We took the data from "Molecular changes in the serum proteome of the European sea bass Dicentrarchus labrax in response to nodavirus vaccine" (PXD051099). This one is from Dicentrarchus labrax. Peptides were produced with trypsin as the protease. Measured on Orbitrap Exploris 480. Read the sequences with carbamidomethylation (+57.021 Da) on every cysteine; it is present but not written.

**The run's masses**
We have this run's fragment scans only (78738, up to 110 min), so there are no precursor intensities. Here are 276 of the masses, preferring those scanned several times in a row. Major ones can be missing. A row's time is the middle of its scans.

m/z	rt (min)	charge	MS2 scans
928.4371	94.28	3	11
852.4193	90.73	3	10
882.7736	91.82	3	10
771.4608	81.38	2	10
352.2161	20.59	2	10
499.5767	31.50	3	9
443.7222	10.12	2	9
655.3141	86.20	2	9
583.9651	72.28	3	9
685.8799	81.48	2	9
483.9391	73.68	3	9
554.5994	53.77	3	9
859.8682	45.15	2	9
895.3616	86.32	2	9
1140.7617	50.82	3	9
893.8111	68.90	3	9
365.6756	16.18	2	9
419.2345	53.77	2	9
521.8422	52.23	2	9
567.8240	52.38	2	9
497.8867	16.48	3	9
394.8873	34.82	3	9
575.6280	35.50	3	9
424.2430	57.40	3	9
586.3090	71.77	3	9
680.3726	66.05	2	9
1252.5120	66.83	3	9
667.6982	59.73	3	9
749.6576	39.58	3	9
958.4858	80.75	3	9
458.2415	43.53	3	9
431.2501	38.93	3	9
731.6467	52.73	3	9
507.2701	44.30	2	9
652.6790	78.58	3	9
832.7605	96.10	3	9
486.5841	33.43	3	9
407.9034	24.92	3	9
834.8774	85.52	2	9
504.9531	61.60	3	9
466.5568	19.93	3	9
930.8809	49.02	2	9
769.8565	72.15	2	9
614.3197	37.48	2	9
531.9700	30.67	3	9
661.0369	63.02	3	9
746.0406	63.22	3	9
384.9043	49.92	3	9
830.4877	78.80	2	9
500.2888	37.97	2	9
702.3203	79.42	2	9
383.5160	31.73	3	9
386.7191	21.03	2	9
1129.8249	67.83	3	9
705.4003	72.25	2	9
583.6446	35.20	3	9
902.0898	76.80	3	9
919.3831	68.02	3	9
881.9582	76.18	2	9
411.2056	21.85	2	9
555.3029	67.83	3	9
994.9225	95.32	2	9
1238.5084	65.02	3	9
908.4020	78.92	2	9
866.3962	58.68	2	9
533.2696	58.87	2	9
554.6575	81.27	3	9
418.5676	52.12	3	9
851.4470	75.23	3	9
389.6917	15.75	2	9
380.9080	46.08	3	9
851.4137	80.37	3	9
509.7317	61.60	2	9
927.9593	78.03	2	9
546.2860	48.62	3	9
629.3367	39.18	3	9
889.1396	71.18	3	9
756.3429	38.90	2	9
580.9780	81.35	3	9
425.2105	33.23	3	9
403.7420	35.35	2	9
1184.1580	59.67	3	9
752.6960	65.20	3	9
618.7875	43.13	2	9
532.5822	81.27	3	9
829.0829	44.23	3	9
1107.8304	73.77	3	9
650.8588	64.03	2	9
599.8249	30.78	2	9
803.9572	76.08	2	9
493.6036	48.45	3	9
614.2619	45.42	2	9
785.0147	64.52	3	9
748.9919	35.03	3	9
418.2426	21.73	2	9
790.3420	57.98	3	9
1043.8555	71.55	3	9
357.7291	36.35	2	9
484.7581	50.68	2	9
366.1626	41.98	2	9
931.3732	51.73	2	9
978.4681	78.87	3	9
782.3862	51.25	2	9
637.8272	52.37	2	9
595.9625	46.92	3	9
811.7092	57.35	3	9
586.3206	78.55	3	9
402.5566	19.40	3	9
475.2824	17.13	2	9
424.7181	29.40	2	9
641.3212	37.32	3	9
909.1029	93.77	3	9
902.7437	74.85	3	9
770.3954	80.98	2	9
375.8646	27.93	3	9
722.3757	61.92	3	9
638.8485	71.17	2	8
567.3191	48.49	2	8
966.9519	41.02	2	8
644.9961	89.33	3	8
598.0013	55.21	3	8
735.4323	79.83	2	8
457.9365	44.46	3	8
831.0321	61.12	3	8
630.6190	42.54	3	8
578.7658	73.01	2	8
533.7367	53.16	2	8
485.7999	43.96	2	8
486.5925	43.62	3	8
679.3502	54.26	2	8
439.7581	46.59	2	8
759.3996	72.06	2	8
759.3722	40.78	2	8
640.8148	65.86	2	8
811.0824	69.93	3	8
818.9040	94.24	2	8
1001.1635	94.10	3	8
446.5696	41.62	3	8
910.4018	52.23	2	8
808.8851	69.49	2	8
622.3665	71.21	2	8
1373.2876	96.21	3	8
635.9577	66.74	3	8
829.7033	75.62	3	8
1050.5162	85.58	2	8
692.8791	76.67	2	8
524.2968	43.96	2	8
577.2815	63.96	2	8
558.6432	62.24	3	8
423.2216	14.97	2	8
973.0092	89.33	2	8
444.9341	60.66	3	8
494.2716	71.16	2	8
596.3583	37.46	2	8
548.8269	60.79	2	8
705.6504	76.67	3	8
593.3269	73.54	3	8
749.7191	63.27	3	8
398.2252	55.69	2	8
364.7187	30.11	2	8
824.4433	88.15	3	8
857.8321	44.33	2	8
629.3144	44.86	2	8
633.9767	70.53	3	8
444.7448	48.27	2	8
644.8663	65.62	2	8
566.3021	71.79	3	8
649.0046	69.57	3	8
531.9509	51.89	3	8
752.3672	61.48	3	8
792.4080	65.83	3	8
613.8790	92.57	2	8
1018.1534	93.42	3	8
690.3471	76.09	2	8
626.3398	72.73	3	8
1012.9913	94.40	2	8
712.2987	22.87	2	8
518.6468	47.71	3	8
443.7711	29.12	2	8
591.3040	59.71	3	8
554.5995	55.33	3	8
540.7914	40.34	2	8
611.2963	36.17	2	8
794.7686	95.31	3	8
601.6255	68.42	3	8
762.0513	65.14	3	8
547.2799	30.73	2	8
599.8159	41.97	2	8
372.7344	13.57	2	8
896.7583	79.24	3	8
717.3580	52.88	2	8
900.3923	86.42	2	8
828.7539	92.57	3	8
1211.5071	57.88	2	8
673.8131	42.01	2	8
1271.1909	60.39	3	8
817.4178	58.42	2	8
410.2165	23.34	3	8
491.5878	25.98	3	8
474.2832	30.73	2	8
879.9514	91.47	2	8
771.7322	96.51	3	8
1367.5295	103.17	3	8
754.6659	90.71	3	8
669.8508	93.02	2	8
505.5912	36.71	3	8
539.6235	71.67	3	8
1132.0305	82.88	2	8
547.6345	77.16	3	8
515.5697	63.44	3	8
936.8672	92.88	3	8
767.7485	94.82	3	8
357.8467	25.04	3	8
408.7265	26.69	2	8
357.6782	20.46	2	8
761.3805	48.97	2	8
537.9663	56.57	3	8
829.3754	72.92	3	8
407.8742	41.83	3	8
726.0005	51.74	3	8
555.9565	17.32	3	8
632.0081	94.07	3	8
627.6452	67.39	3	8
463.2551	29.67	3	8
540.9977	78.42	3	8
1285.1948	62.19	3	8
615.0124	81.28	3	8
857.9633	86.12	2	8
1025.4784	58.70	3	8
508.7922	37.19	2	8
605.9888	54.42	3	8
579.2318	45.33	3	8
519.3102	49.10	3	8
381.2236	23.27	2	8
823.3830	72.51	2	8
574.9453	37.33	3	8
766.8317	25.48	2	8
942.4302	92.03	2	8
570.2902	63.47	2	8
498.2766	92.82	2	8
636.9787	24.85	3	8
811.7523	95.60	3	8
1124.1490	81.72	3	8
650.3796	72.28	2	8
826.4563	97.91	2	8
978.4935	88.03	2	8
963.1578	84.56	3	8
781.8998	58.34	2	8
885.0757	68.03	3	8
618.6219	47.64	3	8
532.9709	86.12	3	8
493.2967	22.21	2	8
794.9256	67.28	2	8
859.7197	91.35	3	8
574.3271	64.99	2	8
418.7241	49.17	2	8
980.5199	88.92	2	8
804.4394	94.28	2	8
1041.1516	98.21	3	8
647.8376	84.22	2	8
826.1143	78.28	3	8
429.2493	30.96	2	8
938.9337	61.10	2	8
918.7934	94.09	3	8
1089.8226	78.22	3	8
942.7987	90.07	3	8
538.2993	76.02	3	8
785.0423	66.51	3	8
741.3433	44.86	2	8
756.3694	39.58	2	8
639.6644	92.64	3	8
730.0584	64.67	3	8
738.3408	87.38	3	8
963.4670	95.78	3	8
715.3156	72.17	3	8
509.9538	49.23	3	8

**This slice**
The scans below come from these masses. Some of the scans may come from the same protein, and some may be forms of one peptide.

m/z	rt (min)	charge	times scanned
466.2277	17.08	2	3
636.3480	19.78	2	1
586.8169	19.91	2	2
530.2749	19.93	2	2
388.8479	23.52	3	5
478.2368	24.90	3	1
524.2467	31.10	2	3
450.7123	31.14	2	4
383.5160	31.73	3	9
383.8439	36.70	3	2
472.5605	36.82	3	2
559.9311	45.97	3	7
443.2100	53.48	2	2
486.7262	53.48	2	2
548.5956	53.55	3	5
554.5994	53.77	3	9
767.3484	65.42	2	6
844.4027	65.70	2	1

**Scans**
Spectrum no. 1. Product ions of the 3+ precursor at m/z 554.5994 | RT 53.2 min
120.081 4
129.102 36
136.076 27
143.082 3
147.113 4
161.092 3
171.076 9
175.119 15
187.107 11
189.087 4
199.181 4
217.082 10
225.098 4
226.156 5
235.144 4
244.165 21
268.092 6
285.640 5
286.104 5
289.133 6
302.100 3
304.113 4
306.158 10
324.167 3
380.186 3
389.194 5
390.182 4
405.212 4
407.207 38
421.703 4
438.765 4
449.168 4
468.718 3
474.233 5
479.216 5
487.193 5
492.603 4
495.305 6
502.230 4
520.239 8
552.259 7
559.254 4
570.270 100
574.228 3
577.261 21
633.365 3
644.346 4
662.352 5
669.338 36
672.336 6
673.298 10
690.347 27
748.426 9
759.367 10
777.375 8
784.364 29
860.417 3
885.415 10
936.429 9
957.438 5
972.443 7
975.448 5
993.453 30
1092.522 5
Proposed peptide: KFEDGLSTDVYTMR
Assignment confidence: secure, 99%
Source protein: Complement C3 (LOC127354389, A0A8C4HN87)
Peak labels: 120.081 [imm(F)], 136.076 [imm(Y)], 161.092 [ST-CO internal], 171.076 [ST-H2O internal], 175.119 [y1], 189.087 [ST internal], 217.082 [TD internal], 285.640 [y4++], 286.104 [STD-H2O internal], 289.133 [b5++], 302.100 [EDG internal], 304.113 [STD internal], 306.158 [y2], 380.186 [b7-H2O++], 389.194 [b7++], 390.182 [y3-NH3], 405.212 [b3], 407.207 [y3], 449.168 [FEDG internal], 479.216 [TDVY internal], 502.230 [b4-H2O], 520.239 [b4], 552.259 [y4-H2O], 559.254 [b5-H2O], 570.270 [y4], 577.261 [b5], 662.352 [a6], 669.338 [y5], 672.336 [b6-H2O], 690.347 [b6], 759.367 [b7-H2O], 777.375 [b7], 784.364 [y6], 860.417 [b8-H2O], 885.415 [y7], 972.443 [y8], 975.448 [b9-H2O], 993.453 [b9], 1092.522 [b10]

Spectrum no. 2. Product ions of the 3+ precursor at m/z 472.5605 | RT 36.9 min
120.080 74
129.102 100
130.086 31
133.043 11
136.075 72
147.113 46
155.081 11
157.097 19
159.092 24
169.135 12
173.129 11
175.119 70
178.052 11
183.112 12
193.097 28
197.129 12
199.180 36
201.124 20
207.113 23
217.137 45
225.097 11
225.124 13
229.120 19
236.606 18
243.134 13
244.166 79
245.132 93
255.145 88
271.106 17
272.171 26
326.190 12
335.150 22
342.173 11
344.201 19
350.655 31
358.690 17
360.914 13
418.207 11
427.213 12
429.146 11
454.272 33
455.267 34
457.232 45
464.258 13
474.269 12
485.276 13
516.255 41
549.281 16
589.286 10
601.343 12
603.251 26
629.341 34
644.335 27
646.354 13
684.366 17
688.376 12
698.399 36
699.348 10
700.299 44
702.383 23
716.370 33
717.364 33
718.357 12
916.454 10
Proposed peptide: [-17.0265]-QRTFLSPMHCR
Assignment confidence: secure, 99%
Source protein: Complement C3 (LOC127354389, A0A8C4HN87)
Peak labels: 120.080 [imm(F)], 133.043 [imm(C(cam))], 175.119 [y1], 236.606 [y3++], 335.150 [y2], 350.655 [y5++], 358.690 [b6++], 516.255 [b4], 601.343 [a5], 603.251 [y4], 629.341 [b5], 688.376 [a6], 699.348 [b6-NH3], 700.299 [y5], 716.370 [b6]

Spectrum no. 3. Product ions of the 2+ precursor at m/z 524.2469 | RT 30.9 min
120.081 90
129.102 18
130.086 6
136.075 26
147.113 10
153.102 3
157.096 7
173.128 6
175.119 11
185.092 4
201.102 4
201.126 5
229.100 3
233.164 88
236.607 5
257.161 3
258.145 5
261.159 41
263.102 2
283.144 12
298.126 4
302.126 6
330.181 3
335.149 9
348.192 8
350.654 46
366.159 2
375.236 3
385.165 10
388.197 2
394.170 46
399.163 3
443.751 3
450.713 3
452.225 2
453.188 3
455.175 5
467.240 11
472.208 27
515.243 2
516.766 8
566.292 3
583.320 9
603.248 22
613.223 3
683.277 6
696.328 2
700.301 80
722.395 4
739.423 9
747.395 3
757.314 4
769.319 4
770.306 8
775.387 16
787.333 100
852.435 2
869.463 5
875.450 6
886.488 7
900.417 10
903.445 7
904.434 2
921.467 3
Compared with scan 2, this peptide measures about 368.18 Da lighter. Shared peaks include scan 2's y1, y2, y4, y5 and y5++. Moved by the same mass: that scan's b5 to 261.159 (b2 here), b6 to 348.192 (b3 here).
Proposed peptide: FLSPMHCR
Assignment confidence: secure, 99%
Source protein: Complement C3 (LOC127354389, A0A8C4HN87)
Peak labels: 120.081 [imm(F)], 157.096 [SP-CO internal], 175.119 [y1], 185.092 [SP internal], 229.100 [PM internal], 233.164 [a2], 261.159 [b2], 302.126 [y4++], 330.181 [b3-H2O], 335.149 [y2], 348.192 [b3], 350.654 [y5++], 366.159 [PMH internal], 385.165 [y6-H2O++], 394.170 [y6++], 450.713 [y7++], 453.188 [SPMH internal], 472.208 [y3], 515.243 [precursor-H2O++], 603.248 [y4], 683.277 [y5-NH3], 700.301 [y5], 769.319 [y6-H2O], 770.306 [y6-NH3], 787.333 [y6], 900.417 [y7]

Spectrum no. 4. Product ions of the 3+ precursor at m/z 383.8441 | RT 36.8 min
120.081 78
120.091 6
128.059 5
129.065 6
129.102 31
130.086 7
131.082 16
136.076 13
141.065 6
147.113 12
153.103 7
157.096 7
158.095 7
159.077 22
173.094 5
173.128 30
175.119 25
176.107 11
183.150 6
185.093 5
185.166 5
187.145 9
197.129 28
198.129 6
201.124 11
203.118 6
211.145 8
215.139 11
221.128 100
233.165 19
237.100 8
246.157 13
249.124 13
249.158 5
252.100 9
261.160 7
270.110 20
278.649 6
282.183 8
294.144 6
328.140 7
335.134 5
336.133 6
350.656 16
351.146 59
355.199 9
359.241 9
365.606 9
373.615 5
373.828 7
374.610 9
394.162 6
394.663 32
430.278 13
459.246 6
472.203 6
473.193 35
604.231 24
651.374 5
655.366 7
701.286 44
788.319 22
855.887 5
Proposed peptide: TFLSPMHCR[+0.9840]
Assignment confidence: probable, 90%
Source protein: Complement C3 (LOC127354389, A0A8C4HN87)
Peak labels: 120.081 [imm(F)], 157.096 [SP-CO internal], 159.077 [y1-NH3], 173.128 [LS-CO internal], 185.093 [SP internal], 201.124 [LS internal], 221.128 [a2], 233.165 [FL-CO internal], 237.100 [y3++], 249.124 [b2], 261.160 [FL internal], 336.133 [y2], 351.146 [y5++], 394.663 [y6++], 473.193 [y3], 604.231 [y4], 701.286 [y5], 788.319 [y6]

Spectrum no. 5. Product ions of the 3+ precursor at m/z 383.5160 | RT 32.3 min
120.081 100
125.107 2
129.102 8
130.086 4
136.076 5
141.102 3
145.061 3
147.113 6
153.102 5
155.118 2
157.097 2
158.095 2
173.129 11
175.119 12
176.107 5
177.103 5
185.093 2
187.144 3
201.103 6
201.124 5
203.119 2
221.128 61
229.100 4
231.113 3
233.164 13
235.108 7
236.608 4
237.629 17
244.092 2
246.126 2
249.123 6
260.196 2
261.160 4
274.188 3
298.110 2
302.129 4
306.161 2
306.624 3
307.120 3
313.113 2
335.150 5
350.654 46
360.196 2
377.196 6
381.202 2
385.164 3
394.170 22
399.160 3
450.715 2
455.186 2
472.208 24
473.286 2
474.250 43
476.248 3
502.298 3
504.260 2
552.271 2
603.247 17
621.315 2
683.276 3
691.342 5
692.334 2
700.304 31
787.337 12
Against scan 4, this peptide measures about 0.98 Da lighter. The peaks in common include that scan's b2. Shifted by that mass, divided by the ion's charge: scan 4's y2 to 335.150, y3 to 472.208, y3++ to 236.608, y4 to 603.247, y5 to 700.304.
Proposed peptide: TFLSPMHCR
Assignment confidence: secure, 99%
Source protein: Complement C3 (LOC127354389, A0A8C4HN87)
Peak labels: 120.081 [imm(F)], 157.097 [SP-CO internal], 158.095 [y1-NH3], 173.129 [LS-CO internal], 175.119 [y1], 185.093 [SP internal], 201.124 [LS internal], 221.128 [a2], 229.100 [PM internal], 231.113 [b2-H2O], 233.164 [FL-CO internal], 236.608 [y3++], 249.123 [b2], 261.160 [FL internal], 302.129 [y4++], 335.150 [y2], 350.654 [y5++], 385.164 [y6-H2O++], 394.170 [y6++], 450.715 [y7++], 455.186 [y3-NH3], 472.208 [y3], 603.247 [y4], 683.276 [y5-NH3], 700.304 [y5], 787.337 [y6]

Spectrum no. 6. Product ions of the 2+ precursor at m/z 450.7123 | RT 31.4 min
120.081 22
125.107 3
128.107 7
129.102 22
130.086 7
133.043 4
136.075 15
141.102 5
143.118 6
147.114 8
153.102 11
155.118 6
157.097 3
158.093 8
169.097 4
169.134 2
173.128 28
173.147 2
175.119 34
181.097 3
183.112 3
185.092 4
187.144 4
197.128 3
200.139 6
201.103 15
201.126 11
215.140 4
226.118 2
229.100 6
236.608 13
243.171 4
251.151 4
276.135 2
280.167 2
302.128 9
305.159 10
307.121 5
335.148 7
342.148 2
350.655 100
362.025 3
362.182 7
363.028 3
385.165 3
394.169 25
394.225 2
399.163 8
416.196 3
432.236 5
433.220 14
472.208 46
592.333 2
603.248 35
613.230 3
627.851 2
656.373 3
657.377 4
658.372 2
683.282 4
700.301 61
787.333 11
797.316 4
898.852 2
Relative to scan 3, the neutral mass is about 147.07 Da lighter. Shared peaks include that scan's y2, y3, y4, y4++, y5, y5++, y6 and y6++. Shifted by that mass: scan 3's b3 to 201.126 (b2 here).
Proposed peptide: LSPMHCR
Assignment confidence: secure, 99%
Source protein: Complement C3 (LOC127354389, A0A8C4HN87)
Peak labels: 133.043 [imm(C(cam))], 157.097 [SP-CO internal], 158.093 [y1-NH3], 173.128 [a2], 175.119 [y1], 183.112 [b2-H2O], 185.092 [SP internal], 201.103 [PM-CO internal], 201.126 [b2], 229.100 [PM internal], 280.167 [b3-H2O], 302.128 [y4++], 335.148 [y2], 350.655 [y5++], 385.165 [y6-H2O++], 394.169 [y6++], 472.208 [y3], 603.248 [y4], 700.301 [y5], 787.333 [y6]

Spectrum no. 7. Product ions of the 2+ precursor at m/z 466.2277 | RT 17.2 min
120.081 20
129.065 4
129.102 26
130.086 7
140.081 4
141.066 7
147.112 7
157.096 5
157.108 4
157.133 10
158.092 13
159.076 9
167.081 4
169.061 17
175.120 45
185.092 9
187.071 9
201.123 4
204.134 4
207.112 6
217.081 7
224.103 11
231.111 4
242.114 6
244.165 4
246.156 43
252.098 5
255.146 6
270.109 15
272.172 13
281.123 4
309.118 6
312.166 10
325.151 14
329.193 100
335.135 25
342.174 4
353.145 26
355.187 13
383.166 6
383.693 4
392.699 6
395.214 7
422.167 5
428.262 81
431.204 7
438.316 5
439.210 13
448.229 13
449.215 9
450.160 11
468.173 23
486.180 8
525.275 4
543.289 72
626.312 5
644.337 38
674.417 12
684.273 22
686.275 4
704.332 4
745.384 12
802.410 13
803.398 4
Proposed peptide: EGTTDVGPR
Assignment confidence: secure, 99%
Source protein: Complement C3 (LOC127354389, A0A8C4HN87)
Peak labels: 129.102 [VG-CO internal], 157.096 [VG internal], 157.108 [y1-H2O], 158.092 [y1-NH3], 159.076 [a2], 169.061 [b2-H2O], 175.120 [y1], 187.071 [b2], 217.081 [TD internal], 255.146 [y2-NH3], 270.109 [b3-H2O], 272.172 [y2], 312.166 [y3-NH3], 329.193 [y3], 392.699 [y8-H2O++], 428.262 [y4], 486.180 [b5-H2O], 525.275 [y5-H2O], 543.289 [y5], 644.337 [y6], 745.384 [y7], 802.410 [y8]

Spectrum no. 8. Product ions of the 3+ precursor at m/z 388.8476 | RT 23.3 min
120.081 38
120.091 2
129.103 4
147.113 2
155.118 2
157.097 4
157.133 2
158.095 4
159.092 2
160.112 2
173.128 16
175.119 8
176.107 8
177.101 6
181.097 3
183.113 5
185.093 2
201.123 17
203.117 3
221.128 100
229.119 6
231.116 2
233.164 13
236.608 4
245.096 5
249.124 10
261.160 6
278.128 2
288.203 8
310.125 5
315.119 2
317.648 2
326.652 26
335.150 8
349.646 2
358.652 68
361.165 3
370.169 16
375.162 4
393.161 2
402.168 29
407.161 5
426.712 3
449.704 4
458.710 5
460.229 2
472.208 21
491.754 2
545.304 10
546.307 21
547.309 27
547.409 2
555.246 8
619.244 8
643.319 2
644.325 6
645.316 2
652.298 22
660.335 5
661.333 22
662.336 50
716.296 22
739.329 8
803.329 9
Compared with scan 5, the neutral mass is about 15.99 Da heavier. The peaks in common include scan 5's b2, y1, y2, y3 and y3++. Moved by the same mass, divided by the ion's charge: scan 5's y4 to 619.244, y4++ to 310.125, y5 to 716.296, y5++ to 358.652, y6 to 803.329.
Proposed peptide: TFLSPM[+15.9949]HCR
Assignment confidence: secure, 99%
Source protein: Complement C3 (LOC127354389, A0A8C4HN87)
Peak labels: 120.081 [imm(F)], 157.097 [SP-CO internal], 173.128 [LS-CO internal], 175.119 [y1], 183.113 [LS-H2O internal], 185.093 [SP internal], 201.123 [LS internal], 221.128 [a2], 231.116 [b2-H2O], 233.164 [FL-CO internal], 236.608 [y3++], 245.096 [PM[+15.9949] internal], 249.124 [b2], 261.160 [FL internal], 278.128 [y4-CH4SO++], 310.125 [y4++], 326.652 [y5-CH4SO++], 335.150 [y2], 358.652 [y5++], 370.169 [y6-CH4SO++], 393.161 [y6-H2O++], 402.168 [y6++], 426.712 [y7-CH4SO++], 449.704 [y7-H2O++], 458.710 [y7++], 472.208 [y3], 555.246 [y4-CH4SO], 619.244 [y4], 652.298 [y5-CH4SO], 716.296 [y5], 739.329 [y6-CH4SO], 803.329 [y6]

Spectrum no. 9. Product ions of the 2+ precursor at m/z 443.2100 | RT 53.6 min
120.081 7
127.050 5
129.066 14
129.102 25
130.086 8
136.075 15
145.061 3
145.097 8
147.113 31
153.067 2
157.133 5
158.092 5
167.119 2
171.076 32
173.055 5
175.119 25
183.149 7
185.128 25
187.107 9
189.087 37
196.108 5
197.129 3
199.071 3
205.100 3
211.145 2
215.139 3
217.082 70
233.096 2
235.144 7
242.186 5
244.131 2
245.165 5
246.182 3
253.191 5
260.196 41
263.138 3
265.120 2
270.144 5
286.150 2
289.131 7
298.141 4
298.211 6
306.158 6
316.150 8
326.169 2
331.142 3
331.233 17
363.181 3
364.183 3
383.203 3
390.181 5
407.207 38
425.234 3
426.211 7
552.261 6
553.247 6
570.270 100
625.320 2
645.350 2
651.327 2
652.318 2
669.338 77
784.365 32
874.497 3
Compared with scan 1, the neutral mass is about 776.37 Da lighter. The peaks in common include that scan's y1, y2, y3, y4, y5 and y6. Moved by the same mass: scan 1's b9 to 217.082 (b2 here), b10 to 316.150 (b3 here).
Proposed peptide: TDVYTMR
Assignment confidence: secure, 99%
Source protein: Complement C3 (LOC127354389, A0A8C4HN87)
Peak labels: 136.075 [imm(Y)], 158.092 [y1-NH3], 175.119 [y1], 189.087 [a2], 199.071 [b2-H2O], 205.100 [TM-CO internal], 217.082 [b2], 233.096 [TM internal], 235.144 [VY-CO internal], 263.138 [VY internal], 265.120 [YT internal], 289.131 [y2-NH3], 298.141 [b3-H2O], 306.158 [y2], 316.150 [b3], 326.169 [y5-H2O++], 364.183 [VYT internal], 390.181 [y3-NH3], 407.207 [y3], 552.261 [y4-H2O], 553.247 [y4-NH3], 570.270 [y4], 651.327 [y5-H2O], 669.338 [y5], 784.365 [y6]

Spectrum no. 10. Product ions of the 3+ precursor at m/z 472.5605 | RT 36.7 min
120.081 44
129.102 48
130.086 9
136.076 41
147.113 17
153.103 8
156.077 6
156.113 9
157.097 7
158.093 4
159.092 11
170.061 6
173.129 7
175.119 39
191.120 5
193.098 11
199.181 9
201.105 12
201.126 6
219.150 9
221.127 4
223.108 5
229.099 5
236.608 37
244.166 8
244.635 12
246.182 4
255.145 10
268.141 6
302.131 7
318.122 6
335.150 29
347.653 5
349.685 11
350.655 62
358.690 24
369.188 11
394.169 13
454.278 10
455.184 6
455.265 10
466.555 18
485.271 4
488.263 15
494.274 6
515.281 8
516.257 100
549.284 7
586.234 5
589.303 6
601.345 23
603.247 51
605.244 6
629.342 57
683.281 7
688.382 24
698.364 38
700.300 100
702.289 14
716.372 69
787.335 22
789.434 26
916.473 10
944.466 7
Same precursor as scan 2 and at about the same time. Shared peaks include scan 2's b6, b6++, y1, y2, y3++, y4, y5 and y5++.
Proposed peptide: [-17.0265]-QRTFLSPMHCR
Assignment confidence: secure, 99%
Source protein: Complement C3 (LOC127354389, A0A8C4HN87)
Peak labels: 120.081 [imm(F)], 158.093 [y1-NH3], 175.119 [y1], 201.105 [PM-CO internal], 229.099 [PM internal], 236.608 [y3++], 268.141 [b2], 302.131 [y4++], 318.122 [y2-NH3], 335.150 [y2], 349.685 [b6-H2O++], 350.655 [y5++], 358.690 [b6++], 369.188 [b3], 394.169 [y6++], 455.184 [y3-NH3], 466.555 [precursor-H2O+++], 488.263 [a4], 516.257 [b4], 601.345 [a5], 603.247 [y4], 629.342 [b5], 683.281 [y5-NH3], 688.382 [a6], 698.364 [b6-H2O], 700.300 [y5], 716.372 [b6], 787.335 [y6], 916.473 [a8], 944.466 [b8]

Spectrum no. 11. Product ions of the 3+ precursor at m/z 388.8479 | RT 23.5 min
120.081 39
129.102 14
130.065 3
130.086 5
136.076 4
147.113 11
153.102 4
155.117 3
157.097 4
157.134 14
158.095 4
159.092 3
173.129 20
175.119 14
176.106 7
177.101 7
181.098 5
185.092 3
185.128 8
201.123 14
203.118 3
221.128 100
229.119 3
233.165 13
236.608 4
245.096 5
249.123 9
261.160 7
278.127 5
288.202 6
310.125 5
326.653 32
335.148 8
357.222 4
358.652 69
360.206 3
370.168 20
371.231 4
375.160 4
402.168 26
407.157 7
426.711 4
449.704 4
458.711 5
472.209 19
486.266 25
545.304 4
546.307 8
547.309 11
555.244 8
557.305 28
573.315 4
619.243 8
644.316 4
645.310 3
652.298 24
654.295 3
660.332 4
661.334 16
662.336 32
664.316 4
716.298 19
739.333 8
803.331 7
The same precursor as scan 8 and at about the same time. The peaks in common include that scan's y3++, y4, y4++, y5, y5++, y6, y6++ and y7++.
Proposed peptide: TFLSPM[+15.9949]HCR
Assignment confidence: secure, 99%
Source protein: Complement C3 (LOC127354389, A0A8C4HN87)
Peak labels: 120.081 [imm(F)], 157.097 [SP-CO internal], 158.095 [y1-NH3], 173.129 [LS-CO internal], 175.119 [y1], 185.092 [SP internal], 201.123 [LS internal], 221.128 [a2], 233.165 [FL-CO internal], 236.608 [y3++], 245.096 [PM[+15.9949] internal], 249.123 [b2], 261.160 [FL internal], 278.127 [y4-CH4SO++], 310.125 [y4++], 326.653 [y5-CH4SO++], 335.148 [y2], 358.652 [y5++], 370.168 [y6-CH4SO++], 402.168 [y6++], 426.711 [y7-CH4SO++], 449.704 [y7-H2O++], 458.711 [y7++], 472.209 [y3], 555.244 [y4-CH4SO], 619.243 [y4], 652.298 [y5-CH4SO], 716.298 [y5], 739.333 [y6-CH4SO], 803.331 [y6]

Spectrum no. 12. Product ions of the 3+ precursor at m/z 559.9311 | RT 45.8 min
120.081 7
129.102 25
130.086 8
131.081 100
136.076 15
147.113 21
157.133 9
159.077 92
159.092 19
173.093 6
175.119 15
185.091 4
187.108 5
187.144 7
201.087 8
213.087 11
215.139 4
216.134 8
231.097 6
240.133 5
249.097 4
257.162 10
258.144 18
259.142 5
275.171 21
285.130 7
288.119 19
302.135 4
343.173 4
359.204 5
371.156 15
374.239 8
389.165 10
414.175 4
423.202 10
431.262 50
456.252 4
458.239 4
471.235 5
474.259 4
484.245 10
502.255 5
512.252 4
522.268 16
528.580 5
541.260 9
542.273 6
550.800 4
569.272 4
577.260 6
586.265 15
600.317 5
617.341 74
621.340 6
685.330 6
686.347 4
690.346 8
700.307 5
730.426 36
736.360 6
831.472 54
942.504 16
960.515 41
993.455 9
Compared with scan 1, this peptide measures about 16.00 Da heavier. Recurring here: that scan's b5, b6, b9 and y1. Moved by the same mass: scan 1's y3 to 423.202, y4 to 586.265, y5 to 685.330.
Proposed peptide: KFEDGLSTDVYTM[+15.9949]R
Assignment confidence: probable, 90%
Source protein: Complement C3 (LOC127354389, A0A8C4HN87)
Peak labels: 120.081 [imm(F)], 136.076 [imm(Y)], 175.119 [y1], 259.142 [b2-NH3], 343.173 [y5++], 359.204 [y3-CH4SO], 423.202 [y3], 522.268 [y4-CH4SO], 577.260 [b5], 586.265 [y4], 621.340 [y5-CH4SO], 685.330 [y5], 690.346 [b6], 736.360 [y6-CH4SO], 993.455 [b9]
Apparently also in the isolation window: SAETLWGVQK (2+), giving 147.113 [y1], 159.077 [b2], 275.171 [y2], 288.119 [b3], 374.239 [y3], 389.165 [b4], 431.262 [y4], 617.341 [y5], 730.426 [y6], 831.472 [y7], 960.515 [y8]

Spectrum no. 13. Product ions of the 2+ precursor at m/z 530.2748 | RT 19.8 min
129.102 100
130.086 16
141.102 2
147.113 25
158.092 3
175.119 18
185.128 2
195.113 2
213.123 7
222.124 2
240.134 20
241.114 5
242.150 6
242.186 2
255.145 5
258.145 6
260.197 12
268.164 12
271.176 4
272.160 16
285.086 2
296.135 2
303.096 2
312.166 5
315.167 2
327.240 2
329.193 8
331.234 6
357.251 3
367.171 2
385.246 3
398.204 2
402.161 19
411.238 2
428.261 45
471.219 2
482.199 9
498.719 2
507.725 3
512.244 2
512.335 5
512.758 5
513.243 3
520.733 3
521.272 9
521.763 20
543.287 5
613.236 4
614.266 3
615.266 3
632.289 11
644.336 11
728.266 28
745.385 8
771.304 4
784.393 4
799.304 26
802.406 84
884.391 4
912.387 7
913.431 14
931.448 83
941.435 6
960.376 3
Relative to scan 7, the neutral mass is about 128.09 Da heavier. Shared peaks include that scan's y1, y3, y4, y5, y6, y7 and y8. Shifted by that mass: that scan's b2 to 315.167 (b3 here).
Proposed peptide: KEGTTDVGPR
Assignment confidence: secure, 99%
Source protein: Complement C3 (LOC127354389, A0A8C4HN87)
Peak labels: 158.092 [y1-NH3], 175.119 [y1], 240.134 [b2-H2O], 255.145 [y2-NH3], 258.145 [b2], 312.166 [y3-NH3], 315.167 [b3], 329.193 [y3], 398.204 [b4-H2O], 411.238 [y4-NH3], 428.261 [y4], 521.272 [precursor-H2O++], 521.763 [precursor-NH3++], 543.287 [y5], 615.266 [b6-NH3], 632.289 [b6], 644.336 [y6], 745.385 [y7], 784.393 [y8-H2O], 802.406 [y8], 913.431 [y9-H2O], 931.448 [y9]

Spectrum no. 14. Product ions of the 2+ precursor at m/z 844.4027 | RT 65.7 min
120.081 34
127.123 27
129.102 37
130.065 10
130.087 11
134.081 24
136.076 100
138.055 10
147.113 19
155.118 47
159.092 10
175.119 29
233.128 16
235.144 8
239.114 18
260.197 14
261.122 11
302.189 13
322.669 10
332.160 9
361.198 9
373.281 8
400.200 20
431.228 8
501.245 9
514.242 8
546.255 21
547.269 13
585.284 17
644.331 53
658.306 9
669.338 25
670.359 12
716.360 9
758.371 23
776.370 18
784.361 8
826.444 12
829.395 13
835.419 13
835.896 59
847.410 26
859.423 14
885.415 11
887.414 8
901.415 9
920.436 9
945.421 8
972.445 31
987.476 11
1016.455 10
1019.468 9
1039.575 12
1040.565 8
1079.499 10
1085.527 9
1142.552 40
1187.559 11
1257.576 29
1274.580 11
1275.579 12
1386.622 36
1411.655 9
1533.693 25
Relative to scan 1, the neutral mass is about 26.01 Da heavier. Shared peaks include that scan's y1, y5, y6, y7 and y8. Shifted by that mass: scan 1's b3 to 431.228, b4 to 546.255, b6 to 716.360, b9 to 1019.468.
Proposed peptide: [+26.0157]-KFEDGLSTDVYTMR
Assignment confidence: probable, 85%
Source protein: Complement C3 (LOC127354389, A0A8C4HN87)
Peak labels: 120.081 [imm(F)], 127.123 [a1], 136.076 [imm(Y)], 155.118 [b1], 175.119 [y1], 302.189 [b2], 431.228 [b3], 546.255 [b4], 669.338 [y5], 716.360 [b6], 784.361 [y6], 835.896 [precursor-NH3++], 885.415 [y7], 887.414 [b8-NH3], 972.445 [y8], 1019.468 [b9], 1085.527 [y9], 1142.552 [y10], 1257.576 [y11], 1386.622 [y12], 1533.693 [y13]

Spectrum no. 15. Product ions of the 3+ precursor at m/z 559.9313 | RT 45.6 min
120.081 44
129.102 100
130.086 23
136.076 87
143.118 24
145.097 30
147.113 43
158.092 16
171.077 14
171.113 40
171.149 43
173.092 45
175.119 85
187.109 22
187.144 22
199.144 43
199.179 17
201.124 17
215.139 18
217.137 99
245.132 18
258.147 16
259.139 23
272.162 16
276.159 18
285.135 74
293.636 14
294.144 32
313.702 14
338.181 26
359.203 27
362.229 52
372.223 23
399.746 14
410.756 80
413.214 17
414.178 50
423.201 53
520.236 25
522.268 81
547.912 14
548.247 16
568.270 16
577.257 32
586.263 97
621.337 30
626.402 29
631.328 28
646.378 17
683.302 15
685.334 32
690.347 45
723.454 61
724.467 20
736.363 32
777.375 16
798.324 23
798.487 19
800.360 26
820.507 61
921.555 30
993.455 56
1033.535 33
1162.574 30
Same precursor as scan 12 and at about the same time. The peaks in common include that scan's b5, b6, b9, y1, y3, y4 and y5.
Proposed peptide: KFEDGLSTDVYTM[+15.9949]R
Assignment confidence: secure, 99%
Source protein: Complement C3 (LOC127354389, A0A8C4HN87)
Peak labels: 120.081 [imm(F)], 136.076 [imm(Y)], 158.092 [y1-NH3], 175.119 [y1], 293.636 [y4++], 359.203 [y3-CH4SO], 423.201 [y3], 520.236 [b4], 522.268 [y4-CH4SO], 577.257 [b5], 586.263 [y4], 621.337 [y5-CH4SO], 685.334 [y5], 690.347 [b6], 736.363 [y6-CH4SO], 777.375 [b7], 800.360 [y6], 993.455 [b9]

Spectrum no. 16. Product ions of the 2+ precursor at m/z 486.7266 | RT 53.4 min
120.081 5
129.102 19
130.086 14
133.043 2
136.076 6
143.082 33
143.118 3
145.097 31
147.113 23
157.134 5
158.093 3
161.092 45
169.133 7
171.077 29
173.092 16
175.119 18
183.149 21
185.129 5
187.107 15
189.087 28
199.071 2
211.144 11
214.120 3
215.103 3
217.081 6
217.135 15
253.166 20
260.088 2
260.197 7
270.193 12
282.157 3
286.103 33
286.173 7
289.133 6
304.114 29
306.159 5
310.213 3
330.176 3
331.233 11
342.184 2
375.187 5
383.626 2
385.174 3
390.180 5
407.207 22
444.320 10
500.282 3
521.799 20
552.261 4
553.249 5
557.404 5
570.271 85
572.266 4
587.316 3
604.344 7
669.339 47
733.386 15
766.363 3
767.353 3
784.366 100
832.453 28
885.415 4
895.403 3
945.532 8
Relative to scan 9, this peptide measures about 87.03 Da heavier. Recurring here: scan 9's y1, y2, y3, y4, y5 and y6. Moved by the same mass: scan 9's b2 to 304.114 (b3 here).
Proposed peptide: STDVYTMR
Assignment confidence: secure, 99%
Source protein: Complement C3 (LOC127354389, A0A8C4HN87)
Peak labels: 136.076 [imm(Y)], 158.093 [y1-NH3], 161.092 [a2], 171.077 [b2-H2O], 175.119 [y1], 187.107 [DV-CO internal], 189.087 [b2], 199.071 [TD-H2O internal], 215.103 [DV internal], 217.081 [TD internal], 286.103 [b3-H2O], 289.133 [y2-NH3], 304.114 [b3], 306.159 [y2], 385.174 [b4-H2O], 390.180 [y3-NH3], 407.207 [y3], 552.261 [y4-H2O], 553.249 [y4-NH3], 570.271 [y4], 669.339 [y5], 766.363 [y6-H2O], 784.366 [y6], 885.415 [y7]

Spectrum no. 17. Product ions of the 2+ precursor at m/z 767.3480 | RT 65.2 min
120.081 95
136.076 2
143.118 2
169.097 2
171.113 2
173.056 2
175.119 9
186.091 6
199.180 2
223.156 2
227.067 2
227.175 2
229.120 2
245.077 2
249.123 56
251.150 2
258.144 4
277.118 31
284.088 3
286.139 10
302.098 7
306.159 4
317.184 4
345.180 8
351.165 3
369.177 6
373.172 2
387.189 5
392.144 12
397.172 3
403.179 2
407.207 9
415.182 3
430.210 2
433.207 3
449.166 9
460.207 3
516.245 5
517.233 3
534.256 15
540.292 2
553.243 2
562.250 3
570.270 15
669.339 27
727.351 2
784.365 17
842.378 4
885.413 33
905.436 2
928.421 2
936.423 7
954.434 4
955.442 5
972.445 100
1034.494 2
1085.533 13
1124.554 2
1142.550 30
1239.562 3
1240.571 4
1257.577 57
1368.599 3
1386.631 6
Relative to scan 1, the neutral mass is about 128.09 Da lighter. Shared peaks include that scan's y1, y2, y3, y4, y5, y6, y7 and y8. Shifted by that mass: that scan's b3 to 277.118 (b2 here), b4 to 392.144 (b3 here), b5 to 449.166 (b4 here), b6 to 562.250 (b5 here).
Proposed peptide: FEDGLSTDVYTMR
Assignment confidence: secure, 99%
Source protein: Complement C3 (LOC127354389, A0A8C4HN87)
Peak labels: 120.081 [imm(F)], 136.076 [imm(Y)], 143.118 [GL-CO internal], 171.113 [GL internal], 173.056 [DG internal], 175.119 [y1], 227.067 [ED-H2O internal], 245.077 [ED internal], 249.123 [a2], 258.144 [GLS internal], 277.118 [b2], 284.088 [EDG-H2O internal], 286.139 [DGL internal], 302.098 [EDG internal], 306.159 [y2], 373.172 [DGLS internal], 392.144 [b3], 403.179 [STDV internal], 407.207 [y3], 415.182 [EDGL internal], 449.166 [b4], 534.256 [a5], 553.243 [y4-NH3], 562.250 [b5], 570.270 [y4], 669.339 [y5], 784.365 [y6], 885.413 [y7], 954.434 [y8-H2O], 955.442 [y8-H2O 13C], 972.445 [y8], 1085.533 [y9], 1142.550 [y10], 1239.562 [y11-H2O], 1240.571 [y11-H2O 13C], 1257.577 [y11], 1368.599 [y12-H2O], 1386.631 [y12]

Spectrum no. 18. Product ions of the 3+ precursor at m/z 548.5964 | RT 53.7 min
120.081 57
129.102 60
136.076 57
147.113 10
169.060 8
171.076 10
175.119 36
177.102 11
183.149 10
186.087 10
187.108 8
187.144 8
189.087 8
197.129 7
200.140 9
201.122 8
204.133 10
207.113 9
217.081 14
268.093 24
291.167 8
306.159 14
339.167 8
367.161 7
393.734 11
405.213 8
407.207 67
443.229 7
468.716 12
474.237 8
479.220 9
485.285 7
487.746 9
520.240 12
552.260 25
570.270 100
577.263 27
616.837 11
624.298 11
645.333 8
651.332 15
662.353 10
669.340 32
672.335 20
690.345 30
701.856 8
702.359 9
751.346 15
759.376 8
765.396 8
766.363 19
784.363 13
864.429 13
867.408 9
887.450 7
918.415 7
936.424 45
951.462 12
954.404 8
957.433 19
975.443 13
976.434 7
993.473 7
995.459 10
Proposed peptide: not identified

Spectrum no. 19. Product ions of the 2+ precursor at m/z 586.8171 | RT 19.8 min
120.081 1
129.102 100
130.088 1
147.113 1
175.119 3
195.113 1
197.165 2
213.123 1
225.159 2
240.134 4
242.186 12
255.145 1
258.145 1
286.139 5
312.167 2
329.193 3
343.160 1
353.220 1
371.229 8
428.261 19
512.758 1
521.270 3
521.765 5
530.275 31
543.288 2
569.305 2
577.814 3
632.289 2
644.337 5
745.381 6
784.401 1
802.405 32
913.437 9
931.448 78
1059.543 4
Relative to scan 13, this peptide measures about 113.08 Da heavier. The peaks in common include scan 13's y1, y3, y4, y5, y6, y8 and y9. Shifted by that mass: scan 13's b2 to 371.229 (b3 here).
Proposed peptide: IKEGTTDVGPR
Assignment confidence: secure, 99%
Source protein: Complement C3 (LOC127354389, A0A8C4HN87)
Peak labels: 175.119 [y1], 225.159 [b2-NH3], 240.134 [KE-H2O internal], 242.186 [b2], 255.145 [y2-NH3], 258.145 [KE internal], 312.167 [y3-NH3], 329.193 [y3], 353.220 [b3-H2O], 371.229 [b3], 428.261 [y4], 521.270 [y10-H2O++], 521.765 [y10-NH3++], 530.275 [y10++], 543.288 [y5], 577.814 [precursor-H2O++], 644.337 [y6], 784.401 [y8-H2O], 802.405 [y8], 913.437 [y9-H2O], 931.448 [y9], 1059.543 [y10]

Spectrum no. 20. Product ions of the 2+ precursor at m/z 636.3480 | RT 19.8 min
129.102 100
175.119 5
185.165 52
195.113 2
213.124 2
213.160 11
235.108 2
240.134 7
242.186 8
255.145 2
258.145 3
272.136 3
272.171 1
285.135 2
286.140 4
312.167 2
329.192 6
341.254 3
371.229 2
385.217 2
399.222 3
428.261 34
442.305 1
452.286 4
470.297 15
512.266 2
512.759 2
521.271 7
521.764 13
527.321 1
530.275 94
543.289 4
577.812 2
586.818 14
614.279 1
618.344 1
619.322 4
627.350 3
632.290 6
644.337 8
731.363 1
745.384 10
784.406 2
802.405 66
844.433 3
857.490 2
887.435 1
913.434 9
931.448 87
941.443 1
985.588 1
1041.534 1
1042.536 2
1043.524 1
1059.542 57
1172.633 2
Against scan 19, this peptide measures about 99.06 Da heavier. Recurring here: scan 19's y3, y4, y5, y6, y8, y9, y10 and y10++. Moved by the same mass: that scan's b2 to 341.254 (b3 here), b3 to 470.297 (b4 here).
Proposed peptide: VIKEGTTDVGPR
Assignment confidence: probable, 90%
Source protein: Complement C3 (LOC127354389, A0A8C4HN87)
Peak labels: 175.119 [y1], 185.165 [a2], 213.160 [b2], 240.134 [KE-H2O internal], 242.186 [IK internal], 255.145 [y2-NH3], 258.145 [KE internal], 272.171 [y2], 312.167 [y3-NH3], 329.192 [y3], 341.254 [b3], 371.229 [IKE internal], 428.261 [y4], 442.305 [a4], 452.286 [b4-H2O], 470.297 [b4], 521.271 [y10-H2O++], 521.764 [y10-NH3++], 527.321 [b5], 530.275 [y10++], 543.289 [y5], 577.812 [y11-H2O++], 586.818 [y11++], 627.350 [precursor-H2O++], 644.337 [y6], 745.384 [y7], 802.405 [y8], 844.433 [b8], 913.434 [y9-H2O], 931.448 [y9], 1041.534 [y10-H2O], 1059.542 [y10], 1172.633 [y11]

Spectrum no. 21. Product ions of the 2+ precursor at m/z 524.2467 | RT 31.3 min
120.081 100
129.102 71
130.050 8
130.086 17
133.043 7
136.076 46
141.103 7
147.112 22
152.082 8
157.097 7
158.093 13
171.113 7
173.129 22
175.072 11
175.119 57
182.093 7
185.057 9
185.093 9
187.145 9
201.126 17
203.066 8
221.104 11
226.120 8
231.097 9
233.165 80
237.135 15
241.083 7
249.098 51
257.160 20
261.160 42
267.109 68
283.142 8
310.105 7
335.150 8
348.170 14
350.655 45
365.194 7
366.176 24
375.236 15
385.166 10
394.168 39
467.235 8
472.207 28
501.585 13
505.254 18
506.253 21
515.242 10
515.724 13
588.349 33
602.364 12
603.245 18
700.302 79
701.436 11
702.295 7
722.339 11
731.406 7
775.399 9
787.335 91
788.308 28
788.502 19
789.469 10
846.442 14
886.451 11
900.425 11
Same precursor as scan 3 and at about the same time. The peaks in common include scan 3's y2, y3, y4, y5, y5++, y6, y6++ and y7.
Proposed peptide: FLSPMHCR
Assignment confidence: secure, 99%
Source protein: Complement C3 (LOC127354389, A0A8C4HN87)
Peak labels: 120.081 [imm(F)], 133.043 [imm(C(cam))], 157.097 [SP-CO internal], 158.093 [y1-NH3], 175.119 [y1], 185.093 [SP internal], 233.165 [a2], 261.160 [b2], 335.150 [y2], 348.170 [b6-H2O++], 350.655 [y5++], 385.166 [y6-H2O++], 394.168 [y6++], 472.207 [y3], 515.242 [precursor-H2O++], 603.245 [y4], 700.302 [y5], 787.335 [y6], 900.425 [y7]

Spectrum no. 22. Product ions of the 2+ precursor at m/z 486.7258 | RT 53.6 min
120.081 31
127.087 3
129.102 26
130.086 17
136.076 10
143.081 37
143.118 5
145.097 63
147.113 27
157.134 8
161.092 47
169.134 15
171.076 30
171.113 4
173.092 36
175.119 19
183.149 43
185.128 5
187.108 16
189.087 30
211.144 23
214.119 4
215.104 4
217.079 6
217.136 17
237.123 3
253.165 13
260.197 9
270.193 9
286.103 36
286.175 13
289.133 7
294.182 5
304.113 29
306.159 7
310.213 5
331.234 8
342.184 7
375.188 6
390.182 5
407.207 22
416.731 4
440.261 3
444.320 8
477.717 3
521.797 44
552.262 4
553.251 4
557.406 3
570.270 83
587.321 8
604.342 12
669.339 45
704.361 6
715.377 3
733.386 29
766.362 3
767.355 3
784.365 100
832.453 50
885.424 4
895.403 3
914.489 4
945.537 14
The same precursor as scan 16 and at about the same time. The peaks in common include scan 16's b2, b3, y1, y2, y3, y4, y5 and y6.
Proposed peptide: STDVYTMR
Assignment confidence: secure, 99%
Source protein: Complement C3 (LOC127354389, A0A8C4HN87)
Peak labels: 136.076 [imm(Y)], 161.092 [a2], 171.076 [b2-H2O], 175.119 [y1], 187.108 [DV-CO internal], 189.087 [b2], 215.104 [DV internal], 286.103 [b3-H2O], 289.133 [y2-NH3], 304.113 [b3], 306.159 [y2], 390.182 [y3-NH3], 407.207 [y3], 477.717 [precursor-H2O++], 552.262 [y4-H2O], 570.270 [y4], 669.339 [y5], 766.362 [y6-H2O], 784.365 [y6]

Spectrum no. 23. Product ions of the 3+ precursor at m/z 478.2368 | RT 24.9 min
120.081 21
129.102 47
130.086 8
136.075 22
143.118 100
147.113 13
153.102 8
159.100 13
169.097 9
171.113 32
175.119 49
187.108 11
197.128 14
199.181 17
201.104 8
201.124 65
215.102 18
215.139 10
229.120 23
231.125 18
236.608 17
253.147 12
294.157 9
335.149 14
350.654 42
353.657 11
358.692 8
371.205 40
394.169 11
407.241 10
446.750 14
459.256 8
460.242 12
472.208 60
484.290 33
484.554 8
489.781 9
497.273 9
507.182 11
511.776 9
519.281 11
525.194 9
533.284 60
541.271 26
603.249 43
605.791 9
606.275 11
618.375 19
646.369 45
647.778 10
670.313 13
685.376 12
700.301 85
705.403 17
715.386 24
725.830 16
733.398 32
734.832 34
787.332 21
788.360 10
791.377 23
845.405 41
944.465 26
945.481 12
Against scan 2, the neutral mass is about 17.03 Da heavier. Shared peaks include scan 2's y1, y2, y3++, y4, y5 and y5++. Shifted by that mass: scan 2's b4 to 533.284, b5 to 646.369, b6 to 733.398.
Proposed peptide: QRTFLSPMHCR
Assignment confidence: secure, 99%
Source protein: Complement C3 (LOC127354389, A0A8C4HN87)
Peak labels: 120.081 [imm(F)], 175.119 [y1], 236.608 [y3++], 335.149 [y2], 350.654 [y5++], 358.692 [b6-NH3++], 394.169 [y6++], 472.208 [y3], 533.284 [b4], 541.271 [b9-NH3++], 603.249 [y4], 618.375 [a5], 646.369 [b5], 700.301 [y5], 705.403 [a6], 715.386 [b6-H2O], 733.398 [b6], 787.332 [y6], 944.465 [b8-NH3]

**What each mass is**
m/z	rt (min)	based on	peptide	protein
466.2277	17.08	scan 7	EGTTDVGPR	Complement C3 (A0A8C4HN87)
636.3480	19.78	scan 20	VIKEGTTDVGPR	Complement C3 (A0A8C4HN87)
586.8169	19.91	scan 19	IKEGTTDVGPR	Complement C3 (A0A8C4HN87)
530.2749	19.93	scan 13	KEGTTDVGPR	Complement C3 (A0A8C4HN87)
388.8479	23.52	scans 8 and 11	TFLSPM[+15.9949]HCR	Complement C3 (A0A8C4HN87)
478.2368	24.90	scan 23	QRTFLSPMHCR	Complement C3 (A0A8C4HN87)
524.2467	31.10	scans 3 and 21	FLSPMHCR	Complement C3 (A0A8C4HN87)
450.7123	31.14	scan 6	LSPMHCR	Complement C3 (A0A8C4HN87)
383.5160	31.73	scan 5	TFLSPMHCR	Complement C3 (A0A8C4HN87)
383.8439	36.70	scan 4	TFLSPMHCR[+0.9840]	Complement C3 (A0A8C4HN87)
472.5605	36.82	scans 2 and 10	[-17.0265]-QRTFLSPMHCR	Complement C3 (A0A8C4HN87)
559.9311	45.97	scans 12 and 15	KFEDGLSTDVYTM[+15.9949]R	Complement C3 (A0A8C4HN87)
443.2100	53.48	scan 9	TDVYTMR	Complement C3 (A0A8C4HN87)
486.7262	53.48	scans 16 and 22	STDVYTMR	Complement C3 (A0A8C4HN87)
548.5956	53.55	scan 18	not assigned	-
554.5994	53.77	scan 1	KFEDGLSTDVYTMR	Complement C3 (A0A8C4HN87)
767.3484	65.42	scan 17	FEDGLSTDVYTMR	Complement C3 (A0A8C4HN87)
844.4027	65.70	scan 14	[+26.0157]-KFEDGLSTDVYTMR	Complement C3 (A0A8C4HN87)

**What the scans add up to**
- Scans 1, 2, 3, 4, 5, 6, 7, 8, 9, 10, 11, 12, 13, 14, 15, 16, 17, 19, 20, 21, 22 and 23: 12 peptides of Complement C3 (LOC127354389, A0A8C4HN87). These scans cover residues 1526-1539, 1543-1554 and 1557-1567 of its 1641 residues.